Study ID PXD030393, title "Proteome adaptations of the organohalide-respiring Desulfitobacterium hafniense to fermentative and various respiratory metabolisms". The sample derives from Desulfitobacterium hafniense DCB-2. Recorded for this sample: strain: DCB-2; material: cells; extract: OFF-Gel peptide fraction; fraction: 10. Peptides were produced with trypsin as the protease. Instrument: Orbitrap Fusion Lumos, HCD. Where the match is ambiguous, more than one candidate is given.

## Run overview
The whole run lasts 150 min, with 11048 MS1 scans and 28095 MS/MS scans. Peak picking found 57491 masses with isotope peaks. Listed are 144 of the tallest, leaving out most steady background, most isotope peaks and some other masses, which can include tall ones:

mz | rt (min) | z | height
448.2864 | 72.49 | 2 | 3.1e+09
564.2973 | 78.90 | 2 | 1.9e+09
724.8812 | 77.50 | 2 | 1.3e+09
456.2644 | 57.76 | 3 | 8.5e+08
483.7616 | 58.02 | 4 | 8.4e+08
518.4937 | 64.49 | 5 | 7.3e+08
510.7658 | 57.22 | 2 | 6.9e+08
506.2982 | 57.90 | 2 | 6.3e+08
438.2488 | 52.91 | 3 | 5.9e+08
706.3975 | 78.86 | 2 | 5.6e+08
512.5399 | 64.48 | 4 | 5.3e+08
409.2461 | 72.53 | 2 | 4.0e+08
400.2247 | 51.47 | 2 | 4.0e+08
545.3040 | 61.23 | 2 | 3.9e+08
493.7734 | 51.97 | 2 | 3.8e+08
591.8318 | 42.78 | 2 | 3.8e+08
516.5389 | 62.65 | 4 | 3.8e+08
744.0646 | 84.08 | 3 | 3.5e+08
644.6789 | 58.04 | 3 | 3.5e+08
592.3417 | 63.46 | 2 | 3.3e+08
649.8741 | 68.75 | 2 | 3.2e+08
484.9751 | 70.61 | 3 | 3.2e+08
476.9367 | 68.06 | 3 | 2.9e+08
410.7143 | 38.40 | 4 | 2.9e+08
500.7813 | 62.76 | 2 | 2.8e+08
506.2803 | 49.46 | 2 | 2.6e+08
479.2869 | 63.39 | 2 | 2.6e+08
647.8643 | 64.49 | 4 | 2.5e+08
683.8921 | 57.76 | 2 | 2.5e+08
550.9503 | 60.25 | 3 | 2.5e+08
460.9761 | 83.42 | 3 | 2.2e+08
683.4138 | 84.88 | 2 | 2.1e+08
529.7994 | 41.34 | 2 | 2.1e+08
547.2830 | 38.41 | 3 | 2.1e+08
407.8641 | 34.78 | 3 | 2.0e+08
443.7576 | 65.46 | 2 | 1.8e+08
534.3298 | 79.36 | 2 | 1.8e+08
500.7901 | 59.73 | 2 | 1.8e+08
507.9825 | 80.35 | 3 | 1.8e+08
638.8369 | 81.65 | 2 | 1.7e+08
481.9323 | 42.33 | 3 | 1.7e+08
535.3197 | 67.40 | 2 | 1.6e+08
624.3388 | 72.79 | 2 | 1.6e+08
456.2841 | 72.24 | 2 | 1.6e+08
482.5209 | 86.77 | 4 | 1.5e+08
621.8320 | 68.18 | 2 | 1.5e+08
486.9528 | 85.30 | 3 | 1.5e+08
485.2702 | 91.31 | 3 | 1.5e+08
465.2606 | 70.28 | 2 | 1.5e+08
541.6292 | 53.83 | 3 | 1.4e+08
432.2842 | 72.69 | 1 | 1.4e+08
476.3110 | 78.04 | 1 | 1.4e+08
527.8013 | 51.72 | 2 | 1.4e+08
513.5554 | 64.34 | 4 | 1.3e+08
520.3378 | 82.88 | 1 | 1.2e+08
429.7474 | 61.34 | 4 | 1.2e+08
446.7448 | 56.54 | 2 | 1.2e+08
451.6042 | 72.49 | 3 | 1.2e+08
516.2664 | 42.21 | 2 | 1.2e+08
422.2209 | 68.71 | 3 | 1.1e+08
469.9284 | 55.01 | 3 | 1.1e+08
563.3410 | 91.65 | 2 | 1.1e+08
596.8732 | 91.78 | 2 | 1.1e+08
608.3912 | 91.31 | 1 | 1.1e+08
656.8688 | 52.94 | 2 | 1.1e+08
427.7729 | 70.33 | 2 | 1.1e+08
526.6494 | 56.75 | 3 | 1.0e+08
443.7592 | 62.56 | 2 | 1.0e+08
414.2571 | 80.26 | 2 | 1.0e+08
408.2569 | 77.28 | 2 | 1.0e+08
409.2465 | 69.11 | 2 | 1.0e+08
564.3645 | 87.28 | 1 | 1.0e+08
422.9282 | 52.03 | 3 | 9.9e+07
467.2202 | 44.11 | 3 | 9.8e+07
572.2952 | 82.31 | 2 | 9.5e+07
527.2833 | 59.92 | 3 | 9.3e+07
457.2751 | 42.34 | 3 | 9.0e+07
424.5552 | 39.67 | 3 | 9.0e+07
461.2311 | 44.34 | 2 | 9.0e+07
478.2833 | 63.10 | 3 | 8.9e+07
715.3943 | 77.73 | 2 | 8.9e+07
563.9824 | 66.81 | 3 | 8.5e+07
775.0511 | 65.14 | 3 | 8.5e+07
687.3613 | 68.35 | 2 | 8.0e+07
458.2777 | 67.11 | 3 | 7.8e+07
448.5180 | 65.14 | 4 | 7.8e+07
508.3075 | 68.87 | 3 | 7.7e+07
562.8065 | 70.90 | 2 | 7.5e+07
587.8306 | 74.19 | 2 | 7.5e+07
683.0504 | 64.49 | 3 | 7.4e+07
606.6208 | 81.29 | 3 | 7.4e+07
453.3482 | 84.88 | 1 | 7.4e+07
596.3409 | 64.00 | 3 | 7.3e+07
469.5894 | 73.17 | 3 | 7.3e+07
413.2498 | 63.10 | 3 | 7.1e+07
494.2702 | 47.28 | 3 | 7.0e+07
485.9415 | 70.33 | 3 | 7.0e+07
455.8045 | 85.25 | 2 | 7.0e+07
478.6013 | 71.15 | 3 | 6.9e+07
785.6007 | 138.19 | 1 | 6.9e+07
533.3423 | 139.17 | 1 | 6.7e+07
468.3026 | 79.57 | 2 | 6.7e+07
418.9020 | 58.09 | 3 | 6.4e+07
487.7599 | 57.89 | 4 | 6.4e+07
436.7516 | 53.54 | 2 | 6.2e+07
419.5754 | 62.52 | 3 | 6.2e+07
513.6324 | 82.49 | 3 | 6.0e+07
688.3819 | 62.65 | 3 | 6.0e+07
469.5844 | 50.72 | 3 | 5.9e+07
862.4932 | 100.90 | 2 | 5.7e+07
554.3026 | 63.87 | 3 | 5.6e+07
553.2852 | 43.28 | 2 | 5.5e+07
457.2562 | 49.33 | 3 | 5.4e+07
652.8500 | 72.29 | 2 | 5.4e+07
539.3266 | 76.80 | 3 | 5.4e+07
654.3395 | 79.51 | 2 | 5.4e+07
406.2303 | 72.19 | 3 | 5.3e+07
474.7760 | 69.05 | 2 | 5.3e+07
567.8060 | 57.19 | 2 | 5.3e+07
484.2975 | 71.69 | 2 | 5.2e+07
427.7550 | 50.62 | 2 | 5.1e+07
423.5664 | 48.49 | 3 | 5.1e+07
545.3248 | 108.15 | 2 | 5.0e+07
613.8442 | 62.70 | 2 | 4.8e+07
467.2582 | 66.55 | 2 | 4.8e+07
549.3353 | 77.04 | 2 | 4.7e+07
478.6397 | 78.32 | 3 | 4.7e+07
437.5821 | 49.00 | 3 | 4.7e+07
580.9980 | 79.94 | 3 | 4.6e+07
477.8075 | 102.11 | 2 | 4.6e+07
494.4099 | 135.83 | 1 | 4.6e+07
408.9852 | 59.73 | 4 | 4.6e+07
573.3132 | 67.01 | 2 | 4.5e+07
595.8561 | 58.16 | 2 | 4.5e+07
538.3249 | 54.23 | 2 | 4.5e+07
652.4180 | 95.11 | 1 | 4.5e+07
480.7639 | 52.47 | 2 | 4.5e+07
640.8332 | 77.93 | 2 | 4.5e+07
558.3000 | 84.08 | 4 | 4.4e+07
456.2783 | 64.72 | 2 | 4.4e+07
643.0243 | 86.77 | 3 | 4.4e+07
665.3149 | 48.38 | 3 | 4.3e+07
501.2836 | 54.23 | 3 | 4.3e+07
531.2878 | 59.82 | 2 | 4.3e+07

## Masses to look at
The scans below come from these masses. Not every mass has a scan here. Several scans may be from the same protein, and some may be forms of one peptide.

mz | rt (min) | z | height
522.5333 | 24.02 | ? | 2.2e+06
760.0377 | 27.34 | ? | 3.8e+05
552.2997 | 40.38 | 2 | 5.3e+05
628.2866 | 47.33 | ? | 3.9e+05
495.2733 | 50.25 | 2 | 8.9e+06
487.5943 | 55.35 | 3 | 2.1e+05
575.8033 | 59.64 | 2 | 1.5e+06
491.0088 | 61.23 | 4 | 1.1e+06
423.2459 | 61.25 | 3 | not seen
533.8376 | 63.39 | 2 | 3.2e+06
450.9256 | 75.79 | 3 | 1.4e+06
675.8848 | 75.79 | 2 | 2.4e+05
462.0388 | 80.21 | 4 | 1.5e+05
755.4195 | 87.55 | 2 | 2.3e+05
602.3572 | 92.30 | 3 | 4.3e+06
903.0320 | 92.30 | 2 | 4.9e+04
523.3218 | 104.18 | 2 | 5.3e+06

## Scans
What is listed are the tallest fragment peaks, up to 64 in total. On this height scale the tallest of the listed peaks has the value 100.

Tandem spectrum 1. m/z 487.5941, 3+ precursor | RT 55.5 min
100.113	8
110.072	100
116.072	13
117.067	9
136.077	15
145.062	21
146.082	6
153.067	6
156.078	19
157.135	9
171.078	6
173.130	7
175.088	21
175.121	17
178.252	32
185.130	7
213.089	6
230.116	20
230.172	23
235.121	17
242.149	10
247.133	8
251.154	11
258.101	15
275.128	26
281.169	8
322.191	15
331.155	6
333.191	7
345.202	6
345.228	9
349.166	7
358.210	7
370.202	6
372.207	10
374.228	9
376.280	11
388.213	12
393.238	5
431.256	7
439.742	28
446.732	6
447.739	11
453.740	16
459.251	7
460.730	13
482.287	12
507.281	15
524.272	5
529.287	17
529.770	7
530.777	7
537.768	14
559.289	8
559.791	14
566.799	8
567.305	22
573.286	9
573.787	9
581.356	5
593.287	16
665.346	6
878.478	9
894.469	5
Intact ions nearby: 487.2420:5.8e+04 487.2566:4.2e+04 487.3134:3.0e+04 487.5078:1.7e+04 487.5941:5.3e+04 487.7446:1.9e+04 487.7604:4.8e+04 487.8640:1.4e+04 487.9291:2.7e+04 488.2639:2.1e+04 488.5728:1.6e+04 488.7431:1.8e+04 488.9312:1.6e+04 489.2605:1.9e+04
Ranking:
1. (tmt)-YNM(ox)PEVHAVR, probability 0.80
2. something else, probability 0.20
From: Type I phosphodiesterase/nucleotide pyrophosphatase (Dhaf_4617, B8FXL7), if the peptide is right
Fragment assignments: y1 (175.121), y3 (345.228), y4 (482.287), y5 (581.356), b1 (393.238), b2 (507.281), immonium H (110.072), immonium Y (136.077), whole tag (230.172)

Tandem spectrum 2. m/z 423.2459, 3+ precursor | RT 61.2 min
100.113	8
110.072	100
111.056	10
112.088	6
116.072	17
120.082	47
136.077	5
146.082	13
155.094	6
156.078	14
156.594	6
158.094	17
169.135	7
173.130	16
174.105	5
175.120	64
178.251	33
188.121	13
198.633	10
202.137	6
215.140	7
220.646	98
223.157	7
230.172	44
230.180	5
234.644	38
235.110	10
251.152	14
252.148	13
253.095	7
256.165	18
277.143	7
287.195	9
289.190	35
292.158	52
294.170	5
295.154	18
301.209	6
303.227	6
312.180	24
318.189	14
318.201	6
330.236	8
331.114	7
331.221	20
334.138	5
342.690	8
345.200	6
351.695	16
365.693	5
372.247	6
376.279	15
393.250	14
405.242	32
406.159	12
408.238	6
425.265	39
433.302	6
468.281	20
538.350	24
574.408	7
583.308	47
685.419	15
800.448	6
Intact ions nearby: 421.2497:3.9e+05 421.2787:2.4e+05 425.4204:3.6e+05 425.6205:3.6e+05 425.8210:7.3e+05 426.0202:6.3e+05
Ranking:
1. (tmt)-THDFLLHR, probability 0.99
From: D-lactate dehydrogenase (cytochrome) (Dhaf_3228, B8G1J4)
Fragment assignments: y1 (175.120), y2 (312.180), y2^2+ (156.594), y3 (425.265), y4 (538.350), y5 (685.419), y6 (800.448), b1 (331.221), b2 (468.281), b2^2+ (234.644), b3 (583.308), b3^2+ (292.158), b4^2+ (365.693), y1-NH3 (158.094), y2-H2O (294.170), y2-NH3 (295.154), y3-NH3 (408.238), a1 (303.227), LH-CO internal (223.157), LH internal (251.152), HD internal (253.095), immonium H (110.072), immonium R-NH3 (112.088), immonium F (120.082), whole tag (230.172)

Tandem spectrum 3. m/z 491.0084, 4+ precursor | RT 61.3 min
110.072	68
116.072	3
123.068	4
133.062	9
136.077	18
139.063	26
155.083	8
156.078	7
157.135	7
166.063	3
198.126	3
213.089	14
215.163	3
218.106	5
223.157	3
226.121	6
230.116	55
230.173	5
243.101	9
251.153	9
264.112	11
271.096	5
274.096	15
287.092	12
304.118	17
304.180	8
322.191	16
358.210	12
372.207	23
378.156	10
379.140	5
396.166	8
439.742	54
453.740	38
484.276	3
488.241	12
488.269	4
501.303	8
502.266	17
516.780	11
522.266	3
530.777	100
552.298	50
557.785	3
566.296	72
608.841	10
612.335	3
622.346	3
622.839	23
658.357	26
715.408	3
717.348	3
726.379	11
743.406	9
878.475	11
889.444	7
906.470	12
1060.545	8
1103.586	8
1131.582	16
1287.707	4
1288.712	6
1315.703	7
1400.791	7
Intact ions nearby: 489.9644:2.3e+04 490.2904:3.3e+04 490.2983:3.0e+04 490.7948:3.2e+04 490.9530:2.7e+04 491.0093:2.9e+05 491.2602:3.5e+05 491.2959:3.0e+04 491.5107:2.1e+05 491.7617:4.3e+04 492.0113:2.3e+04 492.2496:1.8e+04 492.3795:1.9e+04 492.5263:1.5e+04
Ranking:
1. (ac)-TSSNTLLADIDTQLEAAR, probability 0.60
2. something else, probability 0.40
From: RNA polymerase, sigma-24 subunit, ECF subfamily (Dhaf_2812, B8FXB7), if the peptide is right
Fragment assignments: y10 (1131.582), y10^2+ (566.296), y12 (1315.703), y12^2+ (658.357), b2-H2O (213.089), a1 (116.072)

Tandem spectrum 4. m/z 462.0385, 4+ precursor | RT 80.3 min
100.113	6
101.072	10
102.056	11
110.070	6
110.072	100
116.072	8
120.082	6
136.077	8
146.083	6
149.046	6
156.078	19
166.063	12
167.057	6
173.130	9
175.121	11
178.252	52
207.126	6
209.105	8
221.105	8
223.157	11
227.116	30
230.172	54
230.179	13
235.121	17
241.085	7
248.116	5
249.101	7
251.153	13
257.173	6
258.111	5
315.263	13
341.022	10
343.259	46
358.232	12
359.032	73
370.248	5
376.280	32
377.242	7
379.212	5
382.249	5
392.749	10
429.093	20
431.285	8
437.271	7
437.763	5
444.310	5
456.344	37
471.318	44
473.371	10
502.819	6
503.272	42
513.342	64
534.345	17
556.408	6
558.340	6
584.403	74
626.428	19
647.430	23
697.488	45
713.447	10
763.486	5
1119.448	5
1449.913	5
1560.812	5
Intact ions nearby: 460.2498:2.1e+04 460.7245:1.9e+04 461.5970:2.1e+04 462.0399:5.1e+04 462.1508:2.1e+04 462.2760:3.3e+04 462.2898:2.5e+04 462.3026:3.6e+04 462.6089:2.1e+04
Ranking:
1. (tmt)-IIQEQLQHLHK(tmt), probability 0.99
From: Rqc2 homolog RqcH (rqcH, B8FSE3)
Fragment assignments: y1 (376.280), y2 (513.342), y2^2+ (257.173), y3 (626.428), y4 (763.486), y4^2+ (382.249), y6^2+ (502.819), b1 (343.259), b2 (456.344), b3 (584.403), b4 (713.447), y5-NH3^2+ (437.763), y7-NH3^2+ (558.340), a1 (315.263), a3 (556.408), LQH internal (379.212), immonium Q (101.072), immonium E (102.056), immonium H (110.072), whole tag (230.172)

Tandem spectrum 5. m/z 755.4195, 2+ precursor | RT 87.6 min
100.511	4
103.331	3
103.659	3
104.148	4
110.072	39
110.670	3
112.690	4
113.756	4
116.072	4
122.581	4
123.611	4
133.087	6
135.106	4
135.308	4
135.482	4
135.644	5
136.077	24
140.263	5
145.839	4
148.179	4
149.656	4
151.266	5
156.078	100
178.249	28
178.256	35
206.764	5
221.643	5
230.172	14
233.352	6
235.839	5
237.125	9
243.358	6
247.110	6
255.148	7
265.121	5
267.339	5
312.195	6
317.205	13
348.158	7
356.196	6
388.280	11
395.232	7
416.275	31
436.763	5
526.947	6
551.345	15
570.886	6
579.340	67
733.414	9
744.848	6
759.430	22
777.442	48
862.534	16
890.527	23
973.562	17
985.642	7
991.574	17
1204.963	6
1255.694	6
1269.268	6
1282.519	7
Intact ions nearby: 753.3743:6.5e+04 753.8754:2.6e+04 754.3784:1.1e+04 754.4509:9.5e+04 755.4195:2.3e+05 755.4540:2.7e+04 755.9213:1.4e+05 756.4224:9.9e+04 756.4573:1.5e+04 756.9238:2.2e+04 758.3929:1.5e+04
Ranking:
1. (tmt)-SVYPTLTYTVH, probability 0.99
From: Type I phosphodiesterase/nucleotide pyrophosphatase (Dhaf_4617, B8FXL7)
Fragment assignments: y1 (156.078), y2 (255.148), y3 (356.196), b1 (317.205), b2 (416.275), b3 (579.340), b5 (777.442), b6 (890.527), b7 (991.574), b9 (1255.694), b5-H2O (759.430), b7-H2O (973.562), a2 (388.280), a3 (551.345), a6 (862.534), TY-CO internal (237.125), TY-H2O internal (247.110), TY internal (265.121), PTL internal (312.195), immonium H (110.072), immonium Y (136.077), whole tag (230.172)

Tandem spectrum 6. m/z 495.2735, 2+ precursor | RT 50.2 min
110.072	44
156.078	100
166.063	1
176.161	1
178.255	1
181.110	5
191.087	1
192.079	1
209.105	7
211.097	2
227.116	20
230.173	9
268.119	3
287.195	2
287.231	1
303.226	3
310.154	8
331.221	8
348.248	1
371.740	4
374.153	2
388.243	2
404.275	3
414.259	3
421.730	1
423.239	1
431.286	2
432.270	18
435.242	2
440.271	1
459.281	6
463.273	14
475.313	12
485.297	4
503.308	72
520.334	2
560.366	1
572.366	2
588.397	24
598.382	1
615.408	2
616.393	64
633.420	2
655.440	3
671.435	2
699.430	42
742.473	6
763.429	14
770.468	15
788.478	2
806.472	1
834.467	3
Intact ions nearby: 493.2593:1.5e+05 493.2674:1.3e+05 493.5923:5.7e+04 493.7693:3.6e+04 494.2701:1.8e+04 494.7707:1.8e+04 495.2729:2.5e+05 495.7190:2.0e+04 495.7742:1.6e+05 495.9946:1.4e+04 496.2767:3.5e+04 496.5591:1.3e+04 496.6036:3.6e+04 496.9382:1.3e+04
Ranking:
1. (tmt)-TTAIM(ox)AH, probability 0.99
From: CRISPR-associated HD domain protein (Dhaf_2186, B8FSK9)
Fragment assignments: y1 (156.078), y2 (227.116), y3 (374.153), b1 (331.221), b2 (432.270), b3 (503.308), b4 (616.393), b5 (763.429), b6 (834.467), y2-H2O (209.105), y3-CH4SO (310.154), y4-CH4SO (423.239), b2-H2O (414.259), b3-H2O (485.297), b4-H2O (598.382), b5-CH4SO (699.430), b6-CH4SO (770.468), a1 (303.226), a2 (404.275), a3 (475.313), a4 (588.397), a6 (806.472), parent-CH4SO^2+ (463.273), immonium H (110.072), whole tag (230.173)

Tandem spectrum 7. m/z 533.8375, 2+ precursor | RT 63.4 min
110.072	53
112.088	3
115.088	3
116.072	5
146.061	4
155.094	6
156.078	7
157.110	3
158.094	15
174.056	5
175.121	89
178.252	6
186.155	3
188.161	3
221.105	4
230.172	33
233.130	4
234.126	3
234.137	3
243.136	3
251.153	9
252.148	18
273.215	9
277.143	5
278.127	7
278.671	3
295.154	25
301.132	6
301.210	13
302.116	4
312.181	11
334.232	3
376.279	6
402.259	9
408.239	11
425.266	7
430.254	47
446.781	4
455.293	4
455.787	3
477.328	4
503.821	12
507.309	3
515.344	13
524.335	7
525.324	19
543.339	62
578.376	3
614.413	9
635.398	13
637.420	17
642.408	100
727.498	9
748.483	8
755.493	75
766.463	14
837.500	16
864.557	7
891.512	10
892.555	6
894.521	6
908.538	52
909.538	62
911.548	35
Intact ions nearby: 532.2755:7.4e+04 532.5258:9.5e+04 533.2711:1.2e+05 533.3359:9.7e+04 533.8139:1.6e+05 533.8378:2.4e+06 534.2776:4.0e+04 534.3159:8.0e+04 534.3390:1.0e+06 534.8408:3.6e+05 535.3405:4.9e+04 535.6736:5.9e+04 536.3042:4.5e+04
Ranking:
1. (tmt)-AEIVLHR, probability 0.99
From: Holo-[acyl-carrier-protein] synthase (acpS, B8G278)
Fragment assignments: y1 (175.121), y2 (312.181), y3 (425.266), y4 (524.335), y5 (637.420), y6 (766.463), b1 (301.210), b2 (430.254), b3 (543.339), b4 (642.408), b5 (755.493), b6 (892.555), b6^2+ (446.781), y1-H2O (157.110), y1-NH3 (158.094), y2-NH3 (295.154), y3-NH3 (408.239), y4-NH3 (507.309), a1 (273.215), a2 (402.259), a3 (515.344), a4 (614.413), a5 (727.498), a6 (864.557), parent-NH3^2+ (525.324), EI internal (243.136), LH internal (251.153), EIVL internal (455.293), immonium H (110.072), immonium R-NH3 (112.088), whole tag (230.172)

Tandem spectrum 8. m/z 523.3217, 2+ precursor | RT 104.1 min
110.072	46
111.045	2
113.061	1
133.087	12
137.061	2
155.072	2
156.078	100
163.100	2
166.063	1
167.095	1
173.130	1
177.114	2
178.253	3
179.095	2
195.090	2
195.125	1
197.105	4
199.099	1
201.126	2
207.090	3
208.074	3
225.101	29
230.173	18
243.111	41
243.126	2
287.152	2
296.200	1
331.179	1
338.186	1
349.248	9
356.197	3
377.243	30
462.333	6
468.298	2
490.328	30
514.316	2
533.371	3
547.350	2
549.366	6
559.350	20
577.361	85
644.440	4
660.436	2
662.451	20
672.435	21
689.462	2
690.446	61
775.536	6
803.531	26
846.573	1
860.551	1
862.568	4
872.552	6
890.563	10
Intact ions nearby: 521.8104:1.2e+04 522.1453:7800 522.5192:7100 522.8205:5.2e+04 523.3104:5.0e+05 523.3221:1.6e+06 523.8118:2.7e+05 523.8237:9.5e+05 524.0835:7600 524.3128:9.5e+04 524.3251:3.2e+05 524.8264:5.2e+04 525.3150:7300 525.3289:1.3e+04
Ranking:
1. (tmt)-FISLLSH, probability 0.99
From: Band 7 protein (Dhaf_3314, B8G2I2)
Fragment assignments: y1 (156.078), y2 (243.111), y3 (356.197), b1 (377.243), b2 (490.328), b3 (577.361), b4 (690.446), b5 (803.531), b6 (890.563), y2-H2O (225.101), y3-H2O (338.186), b3-H2O (559.350), b4-H2O (672.435), b6-H2O (872.552), a1 (349.248), a2 (462.333), a3 (549.366), a4 (662.451), a5 (775.536), a6 (862.568), parent-H2O^2+ (514.316), IS-CO internal (173.130), IS internal (201.126), immonium H (110.072), whole tag (230.173)

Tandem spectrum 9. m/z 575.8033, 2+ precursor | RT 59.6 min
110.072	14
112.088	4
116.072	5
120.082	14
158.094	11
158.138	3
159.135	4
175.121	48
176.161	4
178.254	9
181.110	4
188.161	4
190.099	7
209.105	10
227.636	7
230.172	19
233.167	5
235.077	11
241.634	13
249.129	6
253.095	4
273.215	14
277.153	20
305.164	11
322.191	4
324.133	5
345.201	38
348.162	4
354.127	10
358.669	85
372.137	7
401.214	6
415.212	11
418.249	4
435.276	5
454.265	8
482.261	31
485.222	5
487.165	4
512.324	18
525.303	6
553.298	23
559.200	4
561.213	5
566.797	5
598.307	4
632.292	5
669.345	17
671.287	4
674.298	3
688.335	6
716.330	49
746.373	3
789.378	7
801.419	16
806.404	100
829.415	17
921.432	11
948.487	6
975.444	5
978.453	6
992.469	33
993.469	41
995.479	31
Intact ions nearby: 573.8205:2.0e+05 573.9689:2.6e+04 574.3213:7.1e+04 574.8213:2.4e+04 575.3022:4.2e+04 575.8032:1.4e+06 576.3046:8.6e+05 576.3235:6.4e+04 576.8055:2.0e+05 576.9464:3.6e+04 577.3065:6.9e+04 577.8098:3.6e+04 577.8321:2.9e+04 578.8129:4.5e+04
Ranking:
1. (tmt)-DHAM(diox)LFR, probability 0.90
From: Ferritin (Dhaf_2260, B8FST0)
Fragment assignments: y1 (175.121), y2 (322.191), y3 (435.276), y4 (598.307), y5 (669.345), y6 (806.404), b1 (345.201), b2 (482.261), b3 (553.298), b4 (716.330), b4^2+ (358.669), b5 (829.415), b5^2+ (415.212), y1-NH3 (158.094), y2-NH3 (305.164), y3-NH3 (418.249), y6-NH3 (789.378), a2 (454.265), a3 (525.303), a4 (688.335), a5 (801.419), parent-H2O^2+ (566.797), HA-CO internal (181.110), HA internal (209.105), AM(diox) internal (235.077), AM(diox)L internal (348.162), HAM(diox) internal (372.137), HAM(diox)L internal (485.222), immonium H (110.072), immonium R-NH3 (112.088), immonium F (120.082), whole tag (230.172)

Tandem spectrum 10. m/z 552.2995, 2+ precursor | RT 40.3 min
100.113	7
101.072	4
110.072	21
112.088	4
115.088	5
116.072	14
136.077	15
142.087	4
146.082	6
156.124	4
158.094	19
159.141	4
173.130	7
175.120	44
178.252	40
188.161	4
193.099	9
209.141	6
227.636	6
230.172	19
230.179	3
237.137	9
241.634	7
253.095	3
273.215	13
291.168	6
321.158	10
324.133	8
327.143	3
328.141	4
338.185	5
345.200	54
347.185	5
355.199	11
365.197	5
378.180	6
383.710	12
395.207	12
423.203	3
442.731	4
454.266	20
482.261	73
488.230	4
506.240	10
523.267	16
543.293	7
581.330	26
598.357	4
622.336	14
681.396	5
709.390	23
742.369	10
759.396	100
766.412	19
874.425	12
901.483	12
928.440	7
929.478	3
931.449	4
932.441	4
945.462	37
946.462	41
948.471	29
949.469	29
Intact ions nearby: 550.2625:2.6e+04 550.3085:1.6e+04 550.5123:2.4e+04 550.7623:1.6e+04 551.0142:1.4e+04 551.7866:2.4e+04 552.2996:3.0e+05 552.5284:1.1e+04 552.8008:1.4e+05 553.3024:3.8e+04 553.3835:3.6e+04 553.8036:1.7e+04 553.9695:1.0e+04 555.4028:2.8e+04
Ranking:
1. (tmt)-DHVQGYR, probability 0.99
From: Protein DltD (Dhaf_0168, B8FZF3)
Fragment assignments: y1 (175.120), y2 (338.185), y3 (395.207), y4 (523.267), y5 (622.336), y6 (759.396), b1 (345.200), b2 (482.261), b3 (581.330), b4 (709.390), b4^2+ (355.199), b5 (766.412), b5^2+ (383.710), b6 (929.478), y1-NH3 (158.094), y2-NH3 (321.158), y3-NH3 (378.180), y4-NH3 (506.240), y6-NH3 (742.369), a2 (454.266), a4 (681.396), a6 (901.483), parent-H2O^2+ (543.293), HV-CO internal (209.141), HV internal (237.137), HVQ internal (365.197), immonium Q (101.072), immonium H (110.072), immonium R-NH3 (112.088), immonium Y (136.077), whole tag (230.172)

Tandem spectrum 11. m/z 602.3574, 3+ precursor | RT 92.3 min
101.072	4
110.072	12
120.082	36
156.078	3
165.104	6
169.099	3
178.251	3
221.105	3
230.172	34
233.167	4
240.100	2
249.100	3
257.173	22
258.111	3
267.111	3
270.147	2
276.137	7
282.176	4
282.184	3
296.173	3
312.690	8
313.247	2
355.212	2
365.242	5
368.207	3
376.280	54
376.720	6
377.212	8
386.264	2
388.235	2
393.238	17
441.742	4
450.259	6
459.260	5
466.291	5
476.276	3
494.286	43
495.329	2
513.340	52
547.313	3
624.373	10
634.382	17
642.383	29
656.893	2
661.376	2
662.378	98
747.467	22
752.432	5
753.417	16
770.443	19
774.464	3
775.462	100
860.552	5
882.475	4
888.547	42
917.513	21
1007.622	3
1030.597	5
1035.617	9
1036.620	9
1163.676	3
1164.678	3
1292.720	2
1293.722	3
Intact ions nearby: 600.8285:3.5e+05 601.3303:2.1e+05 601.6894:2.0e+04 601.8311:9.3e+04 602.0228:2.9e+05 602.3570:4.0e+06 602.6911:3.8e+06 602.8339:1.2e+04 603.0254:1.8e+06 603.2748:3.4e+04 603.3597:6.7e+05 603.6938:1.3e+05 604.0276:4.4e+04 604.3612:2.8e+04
Ranking:
1. (tmt)-YTPALLFQEHK(tmt), probability 0.99
From: GntR domain protein (Dhaf_3404, B8FPJ0)
Fragment assignments: y1 (376.280), y2 (513.340), y2^2+ (257.173), y3 (642.383), y4 (770.443), y5 (917.513), y5^2+ (459.260), y6 (1030.597), b1 (393.238), b2 (494.286), b4 (662.378), b5 (775.462), b6 (888.547), b7 (1035.617), b8 (1163.676), b9 (1292.720), y2-H2O (495.329), y3-H2O (624.373), y3-H2O^2+ (312.690), y4-H2O (752.432), y4-NH3 (753.417), y4-H2O^2+ (376.720), y4-NH3^2+ (377.212), y5-H2O^2+ (450.259), b2-H2O (476.276), a1 (365.242), a2 (466.291), a4 (634.382), a5 (747.467), a6 (860.552), a7 (1007.622), PA internal (169.099), QE-H2O internal (240.100), EH-H2O internal (249.100), QE internal (258.111), EH internal (267.111), TPA internal (270.147), FQ internal (276.137), PAL internal (282.184), immonium Q (101.072), immonium H (110.072), immonium F (120.082), whole tag (230.172), b7 isotope (1036.620), b8 isotope (1164.678)

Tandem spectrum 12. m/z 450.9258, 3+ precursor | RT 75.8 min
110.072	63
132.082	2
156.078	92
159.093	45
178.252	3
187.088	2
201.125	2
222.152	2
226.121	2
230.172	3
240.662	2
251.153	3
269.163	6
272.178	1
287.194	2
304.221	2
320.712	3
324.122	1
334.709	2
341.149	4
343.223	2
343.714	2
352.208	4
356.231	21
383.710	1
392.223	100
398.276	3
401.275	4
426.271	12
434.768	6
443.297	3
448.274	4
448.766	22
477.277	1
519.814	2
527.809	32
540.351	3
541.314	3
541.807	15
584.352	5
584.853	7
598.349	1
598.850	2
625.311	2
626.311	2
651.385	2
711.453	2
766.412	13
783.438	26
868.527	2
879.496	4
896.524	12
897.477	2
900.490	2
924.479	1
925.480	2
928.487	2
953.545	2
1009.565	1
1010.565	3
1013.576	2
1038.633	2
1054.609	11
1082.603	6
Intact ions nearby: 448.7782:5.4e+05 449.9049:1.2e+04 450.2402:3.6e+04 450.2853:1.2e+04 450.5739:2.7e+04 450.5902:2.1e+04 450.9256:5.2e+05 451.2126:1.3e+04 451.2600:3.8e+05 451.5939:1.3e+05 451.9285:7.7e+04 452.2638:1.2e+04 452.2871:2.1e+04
Ranking:
1. (tmt)-GRPQDLWLH, probability 0.99
From: Rqc2 homolog RqcH (rqcH, B8FSE3)
Fragment assignments: y1 (156.078), y2 (269.163), b1 (287.194), b2 (443.297), b2^2+ (222.152), b3 (540.351), b4^2+ (334.709), b5 (783.438), b5^2+ (392.223), b6 (896.524), b6^2+ (448.766), b7 (1082.603), b7^2+ (541.807), b8^2+ (598.349), y2-H2O (251.153), b2-NH3 (426.271), b4-NH3 (651.385), b5-NH3 (766.412), b5-NH3^2+ (383.710), b6-NH3 (879.496), a6 (868.527), a7 (1054.609), PQ internal (226.121), PQD internal (341.149), immonium H (110.072), immonium W (159.093), whole tag (230.172), b8^2+ isotope (598.850)

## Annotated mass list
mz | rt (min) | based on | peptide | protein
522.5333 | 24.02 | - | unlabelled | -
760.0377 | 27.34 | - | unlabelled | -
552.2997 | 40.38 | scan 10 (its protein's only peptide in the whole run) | (tmt)-DHVQGYR | Protein DltD (B8FZF3) (rests on one peptide)
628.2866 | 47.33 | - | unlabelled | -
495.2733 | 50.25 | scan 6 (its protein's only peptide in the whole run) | (tmt)-TTAIM(ox)AH | CRISPR-associated HD domain protein (B8FSK9) (rests on one peptide)
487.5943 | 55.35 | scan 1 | (tmt)-YNM(ox)PEVHAVR (uncertain) | Type I phosphodiesterase/nucleotide pyrophosphatase (B8FXL7), if the peptide is right
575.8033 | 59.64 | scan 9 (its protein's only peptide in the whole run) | (tmt)-DHAM(diox)LFR | Ferritin (B8FST0) (rests on one peptide)
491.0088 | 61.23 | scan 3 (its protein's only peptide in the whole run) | (ac)-TSSNTLLADIDTQLEAAR (uncertain) | RNA polymerase, sigma-24 subunit, ECF subfamily (B8FXB7), if the peptide is right (rests on one peptide)
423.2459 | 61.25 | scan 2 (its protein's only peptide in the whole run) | (tmt)-THDFLLHR | D-lactate dehydrogenase (cytochrome) (B8G1J4) (rests on one peptide)
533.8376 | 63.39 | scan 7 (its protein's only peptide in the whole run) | (tmt)-AEIVLHR | acpS (rests on one peptide)
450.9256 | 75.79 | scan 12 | (tmt)-GRPQDLWLH | rqcH
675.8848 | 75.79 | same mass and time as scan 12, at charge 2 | (tmt)-GRPQDLWLH | rqcH
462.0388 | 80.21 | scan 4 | (tmt)-IIQEQLQHLHK(tmt) | rqcH
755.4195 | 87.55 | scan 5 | (tmt)-SVYPTLTYTVH | Type I phosphodiesterase/nucleotide pyrophosphatase (B8FXL7)
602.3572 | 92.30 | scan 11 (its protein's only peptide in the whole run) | (tmt)-YTPALLFQEHK(tmt) | GntR domain protein (B8FPJ0) (rests on one peptide)
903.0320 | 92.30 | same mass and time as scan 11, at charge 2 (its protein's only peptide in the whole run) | (tmt)-YTPALLFQEHK(tmt) | GntR domain protein (B8FPJ0) (rests on one peptide)
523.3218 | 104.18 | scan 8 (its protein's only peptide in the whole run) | (tmt)-FISLLSH | Band 7 protein (B8G2I2) (rests on one peptide)

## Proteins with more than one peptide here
- Scans 4 and 12: 2 peptides of Rqc2 homolog RqcH (rqcH, B8FSE3). These scans cover residues 319-329 and 550-558 of its 652 residues.